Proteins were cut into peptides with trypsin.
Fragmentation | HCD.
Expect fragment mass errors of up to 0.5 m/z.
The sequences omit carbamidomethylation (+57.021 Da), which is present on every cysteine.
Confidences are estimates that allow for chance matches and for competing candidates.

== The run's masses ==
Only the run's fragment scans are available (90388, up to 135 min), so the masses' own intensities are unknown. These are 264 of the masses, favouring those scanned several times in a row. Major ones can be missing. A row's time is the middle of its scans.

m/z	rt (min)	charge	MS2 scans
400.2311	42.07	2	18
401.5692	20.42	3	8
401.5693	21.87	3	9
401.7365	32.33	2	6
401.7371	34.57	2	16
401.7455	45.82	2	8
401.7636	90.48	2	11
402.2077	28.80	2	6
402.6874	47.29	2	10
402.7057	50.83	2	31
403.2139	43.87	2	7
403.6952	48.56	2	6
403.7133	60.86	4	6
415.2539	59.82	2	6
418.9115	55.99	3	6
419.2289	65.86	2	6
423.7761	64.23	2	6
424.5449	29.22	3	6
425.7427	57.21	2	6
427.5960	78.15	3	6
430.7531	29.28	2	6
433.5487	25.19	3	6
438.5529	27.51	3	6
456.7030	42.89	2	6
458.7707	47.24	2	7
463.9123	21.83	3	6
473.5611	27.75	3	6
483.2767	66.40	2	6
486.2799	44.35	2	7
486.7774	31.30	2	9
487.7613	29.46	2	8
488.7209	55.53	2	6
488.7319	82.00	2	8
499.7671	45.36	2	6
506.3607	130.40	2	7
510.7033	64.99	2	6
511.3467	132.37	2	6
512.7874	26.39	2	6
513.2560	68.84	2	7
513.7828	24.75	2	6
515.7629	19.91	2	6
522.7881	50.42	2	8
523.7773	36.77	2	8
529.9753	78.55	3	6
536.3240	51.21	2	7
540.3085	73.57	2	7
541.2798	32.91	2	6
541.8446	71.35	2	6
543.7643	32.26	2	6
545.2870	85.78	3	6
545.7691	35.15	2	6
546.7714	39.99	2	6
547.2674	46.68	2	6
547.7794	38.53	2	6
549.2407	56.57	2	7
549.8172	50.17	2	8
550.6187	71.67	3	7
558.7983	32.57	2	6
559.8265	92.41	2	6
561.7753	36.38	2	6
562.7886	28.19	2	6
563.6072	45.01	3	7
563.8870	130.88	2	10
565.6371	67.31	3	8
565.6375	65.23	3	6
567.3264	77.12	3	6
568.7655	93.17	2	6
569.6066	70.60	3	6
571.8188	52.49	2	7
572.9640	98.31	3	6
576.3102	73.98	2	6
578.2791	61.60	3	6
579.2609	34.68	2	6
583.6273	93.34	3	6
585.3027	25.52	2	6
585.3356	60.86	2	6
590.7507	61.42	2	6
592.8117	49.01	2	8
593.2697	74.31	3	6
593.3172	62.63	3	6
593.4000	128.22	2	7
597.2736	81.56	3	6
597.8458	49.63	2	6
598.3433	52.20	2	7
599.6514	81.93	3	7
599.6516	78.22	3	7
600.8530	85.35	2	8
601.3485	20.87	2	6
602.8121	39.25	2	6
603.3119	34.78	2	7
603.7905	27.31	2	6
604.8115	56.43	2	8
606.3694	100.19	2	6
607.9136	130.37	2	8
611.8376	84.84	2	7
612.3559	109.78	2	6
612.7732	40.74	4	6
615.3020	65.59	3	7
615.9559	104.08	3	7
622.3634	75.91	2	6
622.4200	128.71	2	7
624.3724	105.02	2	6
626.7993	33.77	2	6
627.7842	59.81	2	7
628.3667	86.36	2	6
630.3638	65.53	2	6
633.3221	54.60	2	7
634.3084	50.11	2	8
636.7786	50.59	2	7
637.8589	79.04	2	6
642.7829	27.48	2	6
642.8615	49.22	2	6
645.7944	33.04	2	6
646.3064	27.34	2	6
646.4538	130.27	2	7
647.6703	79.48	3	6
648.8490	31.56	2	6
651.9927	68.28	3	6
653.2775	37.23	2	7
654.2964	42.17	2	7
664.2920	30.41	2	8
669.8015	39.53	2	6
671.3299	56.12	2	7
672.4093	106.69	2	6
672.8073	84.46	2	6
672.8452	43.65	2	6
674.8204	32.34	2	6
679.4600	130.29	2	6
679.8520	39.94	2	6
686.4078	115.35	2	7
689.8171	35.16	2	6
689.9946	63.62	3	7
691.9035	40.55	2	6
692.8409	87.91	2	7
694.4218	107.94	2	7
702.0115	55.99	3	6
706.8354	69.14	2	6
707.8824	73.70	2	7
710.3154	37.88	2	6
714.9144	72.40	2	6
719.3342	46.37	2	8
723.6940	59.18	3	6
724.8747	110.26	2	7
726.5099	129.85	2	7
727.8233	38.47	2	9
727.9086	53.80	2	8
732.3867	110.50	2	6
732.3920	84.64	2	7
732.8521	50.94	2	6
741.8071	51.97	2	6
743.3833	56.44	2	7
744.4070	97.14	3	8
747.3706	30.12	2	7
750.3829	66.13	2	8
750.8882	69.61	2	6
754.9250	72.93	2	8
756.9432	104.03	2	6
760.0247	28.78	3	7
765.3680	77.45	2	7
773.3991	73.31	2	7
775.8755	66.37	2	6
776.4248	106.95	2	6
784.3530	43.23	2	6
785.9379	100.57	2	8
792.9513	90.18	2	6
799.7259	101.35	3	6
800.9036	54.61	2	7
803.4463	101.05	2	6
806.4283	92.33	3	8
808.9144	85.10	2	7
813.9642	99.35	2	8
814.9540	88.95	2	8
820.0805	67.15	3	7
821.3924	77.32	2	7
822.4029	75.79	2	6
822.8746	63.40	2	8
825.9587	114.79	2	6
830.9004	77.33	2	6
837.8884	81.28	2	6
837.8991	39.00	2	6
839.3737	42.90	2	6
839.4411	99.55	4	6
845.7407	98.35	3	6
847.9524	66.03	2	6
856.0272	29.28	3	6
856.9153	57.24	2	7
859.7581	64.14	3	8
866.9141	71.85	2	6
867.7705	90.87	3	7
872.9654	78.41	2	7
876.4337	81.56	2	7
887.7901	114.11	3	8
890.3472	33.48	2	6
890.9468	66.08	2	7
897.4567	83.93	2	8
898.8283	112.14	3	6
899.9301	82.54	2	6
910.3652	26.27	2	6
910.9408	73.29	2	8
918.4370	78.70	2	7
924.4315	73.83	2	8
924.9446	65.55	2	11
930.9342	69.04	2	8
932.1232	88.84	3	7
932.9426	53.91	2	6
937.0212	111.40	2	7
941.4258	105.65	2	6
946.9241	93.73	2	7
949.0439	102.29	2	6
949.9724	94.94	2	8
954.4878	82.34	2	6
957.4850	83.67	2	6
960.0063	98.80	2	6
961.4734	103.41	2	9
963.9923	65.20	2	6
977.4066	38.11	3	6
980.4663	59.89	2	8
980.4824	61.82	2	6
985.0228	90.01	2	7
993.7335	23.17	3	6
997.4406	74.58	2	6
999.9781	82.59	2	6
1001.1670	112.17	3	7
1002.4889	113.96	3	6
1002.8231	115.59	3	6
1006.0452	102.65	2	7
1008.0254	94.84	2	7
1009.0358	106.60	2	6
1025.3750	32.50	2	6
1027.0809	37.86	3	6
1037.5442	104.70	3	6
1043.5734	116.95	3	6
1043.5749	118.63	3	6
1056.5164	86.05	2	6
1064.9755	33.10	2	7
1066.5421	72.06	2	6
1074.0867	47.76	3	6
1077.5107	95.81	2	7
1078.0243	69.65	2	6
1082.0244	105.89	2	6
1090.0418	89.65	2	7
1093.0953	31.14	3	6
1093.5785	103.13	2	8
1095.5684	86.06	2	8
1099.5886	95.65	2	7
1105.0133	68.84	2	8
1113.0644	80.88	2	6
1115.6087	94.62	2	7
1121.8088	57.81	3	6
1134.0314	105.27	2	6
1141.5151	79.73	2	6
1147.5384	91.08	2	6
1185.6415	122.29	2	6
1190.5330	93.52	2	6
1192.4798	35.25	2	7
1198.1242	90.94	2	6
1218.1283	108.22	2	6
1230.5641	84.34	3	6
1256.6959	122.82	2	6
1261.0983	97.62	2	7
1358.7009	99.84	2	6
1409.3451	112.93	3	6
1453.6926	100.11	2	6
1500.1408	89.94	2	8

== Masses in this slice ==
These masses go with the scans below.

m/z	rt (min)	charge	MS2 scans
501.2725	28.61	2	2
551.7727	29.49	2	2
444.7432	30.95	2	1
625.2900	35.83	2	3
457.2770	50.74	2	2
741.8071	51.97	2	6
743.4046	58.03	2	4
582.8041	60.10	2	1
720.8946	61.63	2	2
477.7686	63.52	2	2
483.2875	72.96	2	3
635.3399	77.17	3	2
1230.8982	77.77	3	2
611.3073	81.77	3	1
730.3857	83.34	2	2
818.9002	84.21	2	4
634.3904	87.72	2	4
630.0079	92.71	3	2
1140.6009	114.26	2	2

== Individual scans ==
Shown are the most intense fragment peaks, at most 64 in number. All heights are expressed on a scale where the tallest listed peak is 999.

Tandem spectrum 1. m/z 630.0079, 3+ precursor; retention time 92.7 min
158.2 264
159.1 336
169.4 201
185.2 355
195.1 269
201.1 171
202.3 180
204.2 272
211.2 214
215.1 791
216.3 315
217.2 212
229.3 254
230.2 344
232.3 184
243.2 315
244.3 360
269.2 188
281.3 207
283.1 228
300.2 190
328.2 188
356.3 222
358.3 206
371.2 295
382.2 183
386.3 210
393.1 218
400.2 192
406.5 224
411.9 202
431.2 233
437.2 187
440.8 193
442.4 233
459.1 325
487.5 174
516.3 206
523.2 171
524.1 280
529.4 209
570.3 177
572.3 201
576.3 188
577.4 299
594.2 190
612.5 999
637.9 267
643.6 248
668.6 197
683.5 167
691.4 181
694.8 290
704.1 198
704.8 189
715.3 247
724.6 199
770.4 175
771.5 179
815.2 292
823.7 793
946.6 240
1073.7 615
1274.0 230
Putative IDs: {"LEQMISQIDKLEDVVK": "90%"}
Annotation: 215.1 a2; 243.2 b2; 328.2 y3-NH3; 371.2 b3; 572.3 y5-NH3; 594.2 y10++ or b10++; 715.3 b12++; 823.7 y14++

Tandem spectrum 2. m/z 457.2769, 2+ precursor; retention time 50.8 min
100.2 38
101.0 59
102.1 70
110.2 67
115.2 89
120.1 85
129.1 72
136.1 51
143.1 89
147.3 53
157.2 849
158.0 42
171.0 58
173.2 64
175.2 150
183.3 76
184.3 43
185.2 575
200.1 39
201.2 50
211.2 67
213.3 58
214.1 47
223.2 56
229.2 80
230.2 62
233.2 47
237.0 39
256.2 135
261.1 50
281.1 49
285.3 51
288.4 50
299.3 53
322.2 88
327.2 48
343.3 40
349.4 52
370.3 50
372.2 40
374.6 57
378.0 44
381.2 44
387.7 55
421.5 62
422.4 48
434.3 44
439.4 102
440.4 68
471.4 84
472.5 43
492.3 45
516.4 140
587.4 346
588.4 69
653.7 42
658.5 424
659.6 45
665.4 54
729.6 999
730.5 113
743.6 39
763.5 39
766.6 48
Putative IDs: {"ALAAAEVLR": "99%"}
Annotation: 157.2 a2 or y1-H2O; 175.2 y1; 185.2 b2; 256.2 b3; 288.4 y2; 299.3 a4; 327.2 b4; 516.4 y4; 587.4 y5; 588.4 y5 M+1; 658.5 y6; 659.6 y6 M+1; 729.6 y7; 730.5 y7 M+1

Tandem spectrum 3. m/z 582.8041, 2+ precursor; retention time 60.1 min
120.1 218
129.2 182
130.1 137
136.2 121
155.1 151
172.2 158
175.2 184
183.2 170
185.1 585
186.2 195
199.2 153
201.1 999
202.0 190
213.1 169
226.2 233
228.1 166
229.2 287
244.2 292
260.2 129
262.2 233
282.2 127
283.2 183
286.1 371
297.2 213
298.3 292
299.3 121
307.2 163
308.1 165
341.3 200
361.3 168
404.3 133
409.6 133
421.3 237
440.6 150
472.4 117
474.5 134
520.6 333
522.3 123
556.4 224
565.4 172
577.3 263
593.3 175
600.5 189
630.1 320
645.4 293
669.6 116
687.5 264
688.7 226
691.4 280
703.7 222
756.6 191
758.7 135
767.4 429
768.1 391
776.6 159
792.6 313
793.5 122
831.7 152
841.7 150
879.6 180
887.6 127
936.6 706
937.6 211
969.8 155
Putative IDs: {"DLGSTNGVFVR": "99%"}
Annotation: 120.1 imm F; 175.2 y1; 201.1 a2; 229.2 b2; 286.1 b3; 404.3 y3-NH3; 421.3 y3; 520.6 y4; 577.3 y5; 645.4 b7; 691.4 y6; 792.6 y7; 793.5 y7 M+1; 879.6 y8; 936.6 y9; 937.6 y9 M+1

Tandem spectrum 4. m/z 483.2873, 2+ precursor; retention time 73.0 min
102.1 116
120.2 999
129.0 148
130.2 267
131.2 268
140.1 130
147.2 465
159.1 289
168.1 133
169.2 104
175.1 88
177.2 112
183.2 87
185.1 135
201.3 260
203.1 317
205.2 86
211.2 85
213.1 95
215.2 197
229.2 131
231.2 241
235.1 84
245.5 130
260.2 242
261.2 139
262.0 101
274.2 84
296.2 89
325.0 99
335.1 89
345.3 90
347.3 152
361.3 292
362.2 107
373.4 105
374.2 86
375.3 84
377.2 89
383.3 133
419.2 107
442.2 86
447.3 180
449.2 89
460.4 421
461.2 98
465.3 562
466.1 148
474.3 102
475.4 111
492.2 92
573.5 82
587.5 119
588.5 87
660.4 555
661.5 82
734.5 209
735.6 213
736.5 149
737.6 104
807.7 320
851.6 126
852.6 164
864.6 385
Putative IDs: {"TGFSLVTLK": "99%"}
Annotation: 120.2 imm F; 131.2 a2; 147.2 y1; 159.1 b2; 260.2 y2; 361.3 y3; 460.4 y4; 474.3 precursor-H2O++; 573.5 y5; 587.5 b6-H2O; 660.4 y6; 661.5 y6 M+1; 807.7 y7; 864.6 y8

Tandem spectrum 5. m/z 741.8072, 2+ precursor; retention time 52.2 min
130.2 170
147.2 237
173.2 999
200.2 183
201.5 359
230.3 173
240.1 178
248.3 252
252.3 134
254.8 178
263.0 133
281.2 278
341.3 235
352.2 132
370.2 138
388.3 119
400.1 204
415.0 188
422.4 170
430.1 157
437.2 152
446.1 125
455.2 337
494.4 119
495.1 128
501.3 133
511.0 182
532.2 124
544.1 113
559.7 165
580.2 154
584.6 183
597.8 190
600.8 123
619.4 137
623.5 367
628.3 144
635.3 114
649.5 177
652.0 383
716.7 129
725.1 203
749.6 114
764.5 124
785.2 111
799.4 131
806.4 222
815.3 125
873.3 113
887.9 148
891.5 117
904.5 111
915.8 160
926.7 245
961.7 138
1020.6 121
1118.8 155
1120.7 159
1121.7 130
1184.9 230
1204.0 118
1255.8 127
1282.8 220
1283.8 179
Putative IDs: {"TVDM(+15.99)ES(+79.97)TEVFTK": "75%", "TVDM(+15.99)EST(+79.97)EVFTK": "15%"}
Annotation, assuming the first: 130.2 y1-NH3; 147.2 y1; 173.2 a2; 230.3 y2-H2O; 248.3 y2; 494.4 y4; 511.0 y8++; 584.6 y9++; 623.5 y5; 891.5 y7 or b8-H3PO4; 1020.6 y8; 1282.8 y10

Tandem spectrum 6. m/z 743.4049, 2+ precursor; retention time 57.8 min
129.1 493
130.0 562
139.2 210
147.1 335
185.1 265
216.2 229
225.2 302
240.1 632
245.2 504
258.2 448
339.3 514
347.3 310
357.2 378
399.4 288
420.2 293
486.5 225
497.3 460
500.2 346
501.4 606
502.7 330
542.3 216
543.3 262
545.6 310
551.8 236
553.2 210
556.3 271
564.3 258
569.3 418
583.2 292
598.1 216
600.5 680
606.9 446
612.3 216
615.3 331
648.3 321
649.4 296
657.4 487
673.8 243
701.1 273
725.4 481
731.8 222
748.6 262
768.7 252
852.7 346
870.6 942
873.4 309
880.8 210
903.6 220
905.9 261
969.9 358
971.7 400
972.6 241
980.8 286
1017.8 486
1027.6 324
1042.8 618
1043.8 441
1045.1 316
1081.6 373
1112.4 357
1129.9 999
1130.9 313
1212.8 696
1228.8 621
Putative IDs: {"EQVSATGNVVGGIVR": "99%"}
Annotation: 258.2 b2; 339.3 b3-H2O; 357.2 b3; 486.5 y10++; 497.3 b5-H2O; 501.4 y5; 600.5 y6; 615.3 y13++; 870.6 y9; 971.7 y10; 972.6 y10 M+1; 1042.8 y11; 1043.8 y11 M+1; 1129.9 y12; 1130.9 y12 M+1; 1212.8 b13; 1228.8 y13

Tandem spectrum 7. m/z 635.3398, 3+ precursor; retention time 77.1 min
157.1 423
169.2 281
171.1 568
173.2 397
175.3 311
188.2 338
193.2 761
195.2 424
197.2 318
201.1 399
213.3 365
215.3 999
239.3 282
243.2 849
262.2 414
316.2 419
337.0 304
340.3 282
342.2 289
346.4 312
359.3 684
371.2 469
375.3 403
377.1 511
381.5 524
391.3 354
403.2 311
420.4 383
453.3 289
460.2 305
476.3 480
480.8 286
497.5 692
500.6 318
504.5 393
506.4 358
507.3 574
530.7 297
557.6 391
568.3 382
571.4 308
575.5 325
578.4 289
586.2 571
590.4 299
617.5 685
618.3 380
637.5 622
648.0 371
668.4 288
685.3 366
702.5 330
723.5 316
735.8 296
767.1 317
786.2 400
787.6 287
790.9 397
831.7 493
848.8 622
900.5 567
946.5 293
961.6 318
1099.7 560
Against scan 1, this peptide measures about 16.00 Da heavier. The peaks in common include scan 1's b2 and b3. Moved by the same mass, divided by the ion's charge: scan 1's y14++ to 831.7.
Putative IDs: {"LEQM(+15.99)ISQIDKLEDVVK": "65%", "other": "35%"}
Annotation: 215.3 a2; 243.2 b2; 371.2 b3; 460.2 y4; 637.5 y11++; 702.5 y6; 831.7 y14++

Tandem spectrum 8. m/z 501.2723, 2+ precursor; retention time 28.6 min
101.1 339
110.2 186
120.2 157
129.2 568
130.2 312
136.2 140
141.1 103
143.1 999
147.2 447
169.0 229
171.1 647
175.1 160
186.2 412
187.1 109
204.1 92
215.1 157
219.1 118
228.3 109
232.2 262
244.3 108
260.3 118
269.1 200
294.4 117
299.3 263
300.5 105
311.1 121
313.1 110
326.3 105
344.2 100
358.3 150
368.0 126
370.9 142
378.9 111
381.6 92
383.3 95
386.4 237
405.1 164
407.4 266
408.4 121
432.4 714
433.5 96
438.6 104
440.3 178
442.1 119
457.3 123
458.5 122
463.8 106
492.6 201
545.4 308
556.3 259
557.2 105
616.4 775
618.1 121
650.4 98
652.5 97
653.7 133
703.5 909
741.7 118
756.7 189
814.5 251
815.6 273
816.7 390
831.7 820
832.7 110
Putative IDs: {"AVQSALAEGR": "99%"}
Annotation: 143.1 a2; 171.1 b2; 175.1 y1; 232.2 y2; 299.3 b3; 344.2 y3-NH3; 358.3 a4; 386.4 b4; 432.4 y4; 433.5 y4 M+1; 440.3 b5-NH3; 457.3 b5; 492.6 precursor-H2O++; 545.4 y5; 616.4 y6; 703.5 y7; 814.5 y8-NH3; 831.7 y8; 832.7 y8 M+1

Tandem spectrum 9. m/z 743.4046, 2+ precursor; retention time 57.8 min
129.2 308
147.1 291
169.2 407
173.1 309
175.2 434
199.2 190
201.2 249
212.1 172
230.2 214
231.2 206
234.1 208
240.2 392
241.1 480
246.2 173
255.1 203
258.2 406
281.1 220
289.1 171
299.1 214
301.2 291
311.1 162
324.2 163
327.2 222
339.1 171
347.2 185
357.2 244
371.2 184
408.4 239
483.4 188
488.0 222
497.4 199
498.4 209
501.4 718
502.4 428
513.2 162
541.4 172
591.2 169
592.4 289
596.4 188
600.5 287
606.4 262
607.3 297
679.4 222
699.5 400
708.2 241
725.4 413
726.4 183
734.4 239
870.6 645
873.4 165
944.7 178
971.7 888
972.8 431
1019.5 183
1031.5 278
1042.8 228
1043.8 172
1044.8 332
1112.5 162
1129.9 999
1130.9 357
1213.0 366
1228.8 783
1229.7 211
Same precursor as scan 6 and at about the same time. Recurring here: that scan's b3, y5, y6, y9, y10, y11, y12 and y13.
Putative IDs: {"EQVSATGNVVGGIVR": "99%"}
Annotation: 175.2 y1; 230.2 a2; 240.2 b2-H2O; 241.1 b2-NH3; 258.2 b2; 357.2 b3; 483.4 y5-H2O; 497.4 b5-H2O; 498.4 b5-NH3; 501.4 y5; 600.5 y6; 699.5 y7; 734.4 precursor-H2O++; 870.6 y9; 971.7 y10; 972.8 y10 M+1; 1042.8 y11; 1043.8 y11 M+1; 1129.9 y12; 1130.9 y12 M+1; 1228.8 y13; 1229.7 y13 M+1

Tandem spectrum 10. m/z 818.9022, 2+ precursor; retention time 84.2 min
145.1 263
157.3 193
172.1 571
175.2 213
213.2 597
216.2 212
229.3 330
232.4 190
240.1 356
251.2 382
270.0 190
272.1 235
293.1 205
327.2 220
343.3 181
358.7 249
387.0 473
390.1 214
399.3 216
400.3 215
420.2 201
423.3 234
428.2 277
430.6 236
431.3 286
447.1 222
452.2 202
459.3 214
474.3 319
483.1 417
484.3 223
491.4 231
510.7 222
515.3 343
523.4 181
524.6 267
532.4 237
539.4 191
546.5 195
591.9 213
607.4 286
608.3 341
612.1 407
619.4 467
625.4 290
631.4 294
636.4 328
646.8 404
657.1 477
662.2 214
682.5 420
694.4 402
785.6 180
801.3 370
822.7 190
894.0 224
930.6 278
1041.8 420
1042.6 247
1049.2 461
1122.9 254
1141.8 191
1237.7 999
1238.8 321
Putative IDs: {"GNLDPVFEEQYLGR": "99%"}
Annotation: 157.3 y1-H2O; 172.1 b2; 175.2 y1; 232.4 y2; 327.2 y3-H2O; 491.4 y4-NH3; 636.4 y5; 1041.8 y8; 1042.6 y8 M+1; 1237.7 y10; 1238.8 y10 M+1

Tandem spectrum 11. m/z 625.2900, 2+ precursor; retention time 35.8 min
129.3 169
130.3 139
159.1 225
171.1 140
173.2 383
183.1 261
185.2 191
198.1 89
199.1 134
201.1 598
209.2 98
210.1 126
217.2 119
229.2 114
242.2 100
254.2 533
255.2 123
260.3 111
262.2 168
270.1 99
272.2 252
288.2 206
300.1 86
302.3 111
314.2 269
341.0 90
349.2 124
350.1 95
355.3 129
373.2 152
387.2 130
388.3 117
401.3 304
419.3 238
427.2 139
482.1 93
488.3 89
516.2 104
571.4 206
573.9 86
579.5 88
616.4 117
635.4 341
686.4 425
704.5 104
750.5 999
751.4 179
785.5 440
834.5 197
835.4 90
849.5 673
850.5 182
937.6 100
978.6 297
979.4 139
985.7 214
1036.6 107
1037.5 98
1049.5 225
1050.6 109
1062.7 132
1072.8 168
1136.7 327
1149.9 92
Putative IDs: {"LSAEVDTDM(+15.99)PR": "90%", "LSAEVDTDMP(+15.99)R": "5%"}
Annotation, assuming the first: 173.2 a2; 183.1 b2-H2O; 201.1 b2; 254.2 b3-H2O or y2-H2O; 272.2 y2 or b3; 401.3 b4; 419.3 y3; 616.4 precursor-H2O++; 635.4 y5; 750.5 y6; 751.4 y6 M+1; 849.5 y7; 850.5 y7 M+1; 978.6 y8 or b9; 1049.5 y9; 1050.6 y9 M+1; 1136.7 y10

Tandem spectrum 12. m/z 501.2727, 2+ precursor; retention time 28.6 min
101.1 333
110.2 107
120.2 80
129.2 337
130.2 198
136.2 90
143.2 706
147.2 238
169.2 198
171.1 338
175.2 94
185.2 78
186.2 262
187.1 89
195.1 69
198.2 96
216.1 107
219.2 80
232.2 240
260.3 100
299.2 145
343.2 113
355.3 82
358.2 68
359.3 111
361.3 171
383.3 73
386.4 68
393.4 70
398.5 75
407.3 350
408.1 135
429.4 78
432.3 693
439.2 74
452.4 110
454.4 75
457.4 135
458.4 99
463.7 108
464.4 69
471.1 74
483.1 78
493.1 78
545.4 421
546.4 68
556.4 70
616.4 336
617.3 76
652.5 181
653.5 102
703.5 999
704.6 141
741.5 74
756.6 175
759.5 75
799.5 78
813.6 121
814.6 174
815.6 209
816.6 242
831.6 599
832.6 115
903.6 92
The same precursor as scan 8 and at about the same time. Recurring here: scan 8's b5, y1, y2, y4, y5, y6, y7 and y8.
Putative IDs: {"AVQSALAEGR": "99%"}
Annotation: 143.2 a2; 171.1 b2; 175.2 y1; 232.2 y2; 299.2 b3; 343.2 y3-H2O or y7-H2O++; 361.3 y3; 386.4 b4; 429.4 a5; 432.3 y4; 439.2 b5-H2O; 457.4 b5; 545.4 y5; 546.4 y5 M+1; 616.4 y6; 617.3 y6 M+1; 703.5 y7; 704.6 y7 M+1; 799.5 a9; 831.6 y8; 832.6 y8 M+1

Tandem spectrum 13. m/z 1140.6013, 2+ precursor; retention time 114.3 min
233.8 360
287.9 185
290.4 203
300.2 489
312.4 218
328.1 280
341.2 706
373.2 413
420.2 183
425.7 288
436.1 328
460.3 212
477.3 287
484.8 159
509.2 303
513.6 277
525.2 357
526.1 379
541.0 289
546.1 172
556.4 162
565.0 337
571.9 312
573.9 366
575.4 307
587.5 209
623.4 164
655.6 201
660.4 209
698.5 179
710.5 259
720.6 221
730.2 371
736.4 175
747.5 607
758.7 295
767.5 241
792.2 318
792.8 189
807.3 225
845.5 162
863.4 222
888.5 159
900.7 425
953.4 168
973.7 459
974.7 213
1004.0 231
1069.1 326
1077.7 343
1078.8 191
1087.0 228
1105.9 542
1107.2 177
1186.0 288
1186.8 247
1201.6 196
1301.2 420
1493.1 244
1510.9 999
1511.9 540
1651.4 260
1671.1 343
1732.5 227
Putative IDs: {"GNGELANNPIDVLQSGNSVILR": "90%"}
Annotation: 341.2 b4-NH3; 587.5 y5; 758.7 y7; 845.5 y8; 953.4 y18-H2O++; 973.7 y9; 974.7 y9 M+1; 1077.7 b11-H2O; 1078.8 b11-H2O M+1; 1087.0 y10; 1186.0 y11; 1301.2 y12; 1510.9 y14; 1511.9 y14 M+1

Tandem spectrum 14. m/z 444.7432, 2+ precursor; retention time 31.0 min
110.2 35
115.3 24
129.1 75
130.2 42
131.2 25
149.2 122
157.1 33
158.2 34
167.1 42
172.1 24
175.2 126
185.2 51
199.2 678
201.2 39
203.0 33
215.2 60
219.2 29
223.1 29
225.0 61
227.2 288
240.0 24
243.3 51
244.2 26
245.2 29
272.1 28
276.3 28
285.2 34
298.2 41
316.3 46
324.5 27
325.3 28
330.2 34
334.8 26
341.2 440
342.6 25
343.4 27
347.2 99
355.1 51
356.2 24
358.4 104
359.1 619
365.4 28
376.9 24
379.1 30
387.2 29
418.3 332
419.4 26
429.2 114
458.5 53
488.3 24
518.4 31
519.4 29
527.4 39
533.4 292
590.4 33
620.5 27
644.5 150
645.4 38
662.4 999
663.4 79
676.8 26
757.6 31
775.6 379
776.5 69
Putative IDs: {"LLEDAATR": "99%"}
Annotation: 158.2 y1-NH3; 175.2 y1; 199.2 a2; 227.2 b2; 276.3 y2; 330.2 y3-NH3; 347.2 y3; 418.3 y4; 419.4 y4 M+1; 533.4 y5; 644.5 y6-H2O; 662.4 y6; 663.4 y6 M+1; 775.6 y7; 776.5 y7 M+1

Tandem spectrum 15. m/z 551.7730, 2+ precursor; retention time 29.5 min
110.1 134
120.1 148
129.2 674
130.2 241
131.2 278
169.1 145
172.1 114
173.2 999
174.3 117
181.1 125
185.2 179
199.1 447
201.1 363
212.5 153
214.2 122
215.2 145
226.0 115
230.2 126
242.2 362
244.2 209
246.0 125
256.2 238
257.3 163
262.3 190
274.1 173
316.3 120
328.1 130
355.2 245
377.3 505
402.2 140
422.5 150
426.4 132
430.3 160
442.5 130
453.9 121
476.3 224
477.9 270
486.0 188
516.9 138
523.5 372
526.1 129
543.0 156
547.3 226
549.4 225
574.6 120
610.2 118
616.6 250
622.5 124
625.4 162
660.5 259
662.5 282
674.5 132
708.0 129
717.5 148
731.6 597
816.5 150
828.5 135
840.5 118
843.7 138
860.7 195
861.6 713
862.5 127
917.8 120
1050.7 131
Putative IDs: {"AGNEALAVDDK": "99%"}
Annotation: 129.2 b2; 215.2 a3; 244.2 y2-H2O; 262.3 y2; 355.2 b4-NH3; 377.3 y3; 476.3 y4; 543.0 precursor-H2O++; 547.3 y5; 660.5 y6; 731.6 y7; 860.7 y8

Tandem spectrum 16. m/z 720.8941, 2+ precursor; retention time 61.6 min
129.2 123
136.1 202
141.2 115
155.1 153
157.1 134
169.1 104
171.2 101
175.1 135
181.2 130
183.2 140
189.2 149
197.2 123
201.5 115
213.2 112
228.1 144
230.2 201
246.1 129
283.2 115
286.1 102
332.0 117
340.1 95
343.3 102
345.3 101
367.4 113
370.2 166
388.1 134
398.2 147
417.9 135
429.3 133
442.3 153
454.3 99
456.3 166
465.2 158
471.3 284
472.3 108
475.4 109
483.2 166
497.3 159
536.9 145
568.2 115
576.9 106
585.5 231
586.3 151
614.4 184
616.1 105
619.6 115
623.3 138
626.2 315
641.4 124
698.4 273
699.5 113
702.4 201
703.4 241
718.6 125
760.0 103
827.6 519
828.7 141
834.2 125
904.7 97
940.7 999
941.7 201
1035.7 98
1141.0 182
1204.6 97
Putative IDs: {"ATQSILEINPQAR": "99%"}
Annotation: 155.1 b2-H2O; 175.1 y1; 246.1 y2; 283.2 b3-H2O; 370.2 b4-H2O; 388.1 b4; 471.3 y4; 472.3 y4 M+1; 585.5 y5; 614.4 b6; 626.2 y11-H2O++; 698.4 y6; 699.5 y6 M+1; 827.6 y7; 828.7 y7 M+1; 940.7 y8; 941.7 y8 M+1

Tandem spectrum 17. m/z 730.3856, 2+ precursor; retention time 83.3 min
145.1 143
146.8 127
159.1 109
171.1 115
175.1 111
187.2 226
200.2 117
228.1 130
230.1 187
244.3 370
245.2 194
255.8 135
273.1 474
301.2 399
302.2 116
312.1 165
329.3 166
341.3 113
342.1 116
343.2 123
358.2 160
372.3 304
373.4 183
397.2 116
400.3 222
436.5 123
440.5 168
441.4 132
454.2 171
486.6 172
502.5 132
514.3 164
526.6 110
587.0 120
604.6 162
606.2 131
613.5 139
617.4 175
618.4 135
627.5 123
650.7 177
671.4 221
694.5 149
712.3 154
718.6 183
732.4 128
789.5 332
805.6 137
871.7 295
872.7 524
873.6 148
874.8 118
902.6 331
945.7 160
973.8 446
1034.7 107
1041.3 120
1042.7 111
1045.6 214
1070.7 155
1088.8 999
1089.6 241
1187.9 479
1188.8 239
Putative IDs: {"SGQVDALATDILEK": "99%"}
Annotation: 145.1 b2; 273.1 b3; 372.3 b4; 502.5 y4; 617.4 y5; 671.4 b7; 718.6 y6; 789.5 y7; 902.6 y8; 973.8 y9; 1070.7 y10-H2O; 1088.8 y10; 1187.9 y11; 1188.8 y11 M+1

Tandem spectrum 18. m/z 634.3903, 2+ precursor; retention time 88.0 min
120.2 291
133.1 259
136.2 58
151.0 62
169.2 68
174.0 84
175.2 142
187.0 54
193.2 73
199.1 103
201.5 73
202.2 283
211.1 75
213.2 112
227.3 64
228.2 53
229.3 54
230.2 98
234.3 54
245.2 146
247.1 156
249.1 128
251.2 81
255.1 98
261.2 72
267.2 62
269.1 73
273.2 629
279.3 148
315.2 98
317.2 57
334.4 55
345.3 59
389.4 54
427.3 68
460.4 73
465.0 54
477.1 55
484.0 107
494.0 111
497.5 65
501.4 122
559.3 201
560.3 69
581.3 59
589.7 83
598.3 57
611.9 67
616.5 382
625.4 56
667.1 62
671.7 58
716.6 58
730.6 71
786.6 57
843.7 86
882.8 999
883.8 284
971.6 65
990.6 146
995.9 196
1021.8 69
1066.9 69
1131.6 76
Putative IDs: {"NSALPIIVLTAR": "99%"}
Annotation: 174.0 a2; 175.2 y1; 202.2 b2; 229.3 y2-NH3; 245.2 a3; 255.1 b3-H2O; 273.2 b3; 460.4 y4; 559.3 y5; 560.3 y5 M+1; 882.8 y8; 883.8 y8 M+1; 995.9 y9; 1066.9 y10

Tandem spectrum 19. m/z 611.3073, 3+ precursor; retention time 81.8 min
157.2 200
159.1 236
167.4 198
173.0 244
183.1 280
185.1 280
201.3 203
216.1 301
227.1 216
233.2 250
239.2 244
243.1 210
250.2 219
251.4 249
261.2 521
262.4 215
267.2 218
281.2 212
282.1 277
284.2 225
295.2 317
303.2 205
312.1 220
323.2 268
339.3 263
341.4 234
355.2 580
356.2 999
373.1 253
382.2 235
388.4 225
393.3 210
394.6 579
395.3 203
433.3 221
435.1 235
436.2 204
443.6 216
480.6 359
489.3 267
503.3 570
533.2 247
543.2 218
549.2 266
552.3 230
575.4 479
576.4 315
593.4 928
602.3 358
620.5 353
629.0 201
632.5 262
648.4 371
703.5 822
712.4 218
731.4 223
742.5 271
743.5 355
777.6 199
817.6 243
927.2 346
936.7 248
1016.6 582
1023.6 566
Putative IDs: {"LFGEEPSQQIAEDLQK": "90%"}
Annotation: 233.2 a2; 261.2 b2; 388.4 y3; 503.3 y4; 629.0 y11++; 632.5 y5; 703.5 y6; 742.5 b7-H2O; 1016.6 b9

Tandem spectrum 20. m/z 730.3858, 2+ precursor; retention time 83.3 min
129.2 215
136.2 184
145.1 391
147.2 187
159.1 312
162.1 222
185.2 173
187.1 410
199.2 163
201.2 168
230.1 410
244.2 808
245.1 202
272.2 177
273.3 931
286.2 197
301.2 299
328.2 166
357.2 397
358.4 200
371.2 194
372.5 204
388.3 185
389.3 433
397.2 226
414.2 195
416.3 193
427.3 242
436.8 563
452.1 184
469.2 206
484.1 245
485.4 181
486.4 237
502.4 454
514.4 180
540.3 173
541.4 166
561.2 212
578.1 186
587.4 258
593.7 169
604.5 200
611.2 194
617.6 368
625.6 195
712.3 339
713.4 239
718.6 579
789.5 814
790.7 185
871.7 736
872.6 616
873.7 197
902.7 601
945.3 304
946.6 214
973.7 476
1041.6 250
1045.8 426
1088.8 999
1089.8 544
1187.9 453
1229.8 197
The same precursor as scan 17 and at about the same time. Recurring here: that scan's y4, y5, y6, y7, y8, y9, y10 and y11.
Putative IDs: {"SGQVDALATDILEK": "99%"}
Annotation: 129.2 y1-H2O; 145.1 b2; 147.2 y1; 273.3 b3; 389.3 y3; 452.1 y8++; 485.4 y4-NH3; 502.4 y4; 540.3 b6-H2O; 617.6 y5; 718.6 y6; 789.5 y7; 790.7 y7 M+1; 902.7 y8; 973.7 y9; 1088.8 y10; 1089.8 y10 M+1; 1187.9 y11

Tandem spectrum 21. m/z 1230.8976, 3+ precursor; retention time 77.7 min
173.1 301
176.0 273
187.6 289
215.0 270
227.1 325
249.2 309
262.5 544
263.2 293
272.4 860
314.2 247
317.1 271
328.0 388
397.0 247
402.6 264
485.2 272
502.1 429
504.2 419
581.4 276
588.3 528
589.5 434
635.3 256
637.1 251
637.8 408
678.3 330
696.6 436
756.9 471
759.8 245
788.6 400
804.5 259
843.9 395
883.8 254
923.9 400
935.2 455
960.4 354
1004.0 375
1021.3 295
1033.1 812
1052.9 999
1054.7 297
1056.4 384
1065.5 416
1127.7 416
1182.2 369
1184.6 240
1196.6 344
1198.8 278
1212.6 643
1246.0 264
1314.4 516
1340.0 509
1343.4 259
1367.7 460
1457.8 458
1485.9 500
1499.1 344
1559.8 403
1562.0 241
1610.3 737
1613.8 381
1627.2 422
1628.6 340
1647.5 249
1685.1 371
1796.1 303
Putative IDs: no reliable match

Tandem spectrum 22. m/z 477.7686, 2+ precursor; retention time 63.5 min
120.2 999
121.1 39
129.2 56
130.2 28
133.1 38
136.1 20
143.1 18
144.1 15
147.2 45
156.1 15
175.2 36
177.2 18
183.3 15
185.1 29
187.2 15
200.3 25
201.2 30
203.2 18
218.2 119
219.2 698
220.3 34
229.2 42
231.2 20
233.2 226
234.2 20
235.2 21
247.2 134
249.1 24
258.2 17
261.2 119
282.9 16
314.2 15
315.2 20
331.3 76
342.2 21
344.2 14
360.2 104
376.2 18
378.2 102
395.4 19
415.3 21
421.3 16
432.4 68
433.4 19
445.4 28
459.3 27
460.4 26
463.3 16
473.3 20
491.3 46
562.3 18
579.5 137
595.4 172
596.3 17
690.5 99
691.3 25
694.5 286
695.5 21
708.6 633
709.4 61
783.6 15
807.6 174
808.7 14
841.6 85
Putative IDs: {"LFVDVYAK": "95%"}
Annotation: 120.2 imm F; 129.2 y1-H2O; 136.1 imm Y; 147.2 y1; 200.3 y2-H2O; 201.2 y2-NH3; 218.2 y2; 233.2 a2; 261.2 b2; 360.2 b3; 595.4 y5; 596.3 y5 M+1; 694.5 y6; 695.5 y6 M+1; 841.6 y7

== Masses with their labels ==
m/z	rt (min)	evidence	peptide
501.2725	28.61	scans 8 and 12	AVQSALAEGR
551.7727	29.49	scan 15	AGNEALAVDDK
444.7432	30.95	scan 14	LLEDAATR
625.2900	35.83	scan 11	LSAEVDTDM(+15.99)PR (site uncertain)
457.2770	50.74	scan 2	ALAAAEVLR
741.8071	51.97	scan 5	TVDM(+15.99)ES(+79.97)TEVFTK (site uncertain)
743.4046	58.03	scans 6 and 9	EQVSATGNVVGGIVR
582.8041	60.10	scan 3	DLGSTNGVFVR
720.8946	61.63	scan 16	ATQSILEINPQAR
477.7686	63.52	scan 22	LFVDVYAK
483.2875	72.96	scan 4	TGFSLVTLK
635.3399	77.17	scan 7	LEQM(+15.99)ISQIDKLEDVVK (uncertain)
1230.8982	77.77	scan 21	unknown
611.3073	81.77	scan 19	LFGEEPSQQIAEDLQK
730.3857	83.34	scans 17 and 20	SGQVDALATDILEK
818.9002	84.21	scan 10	GNLDPVFEEQYLGR
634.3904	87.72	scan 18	NSALPIIVLTAR
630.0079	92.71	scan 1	LEQMISQIDKLEDVVK
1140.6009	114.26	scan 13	GNGELANNPIDVLQSGNSVILR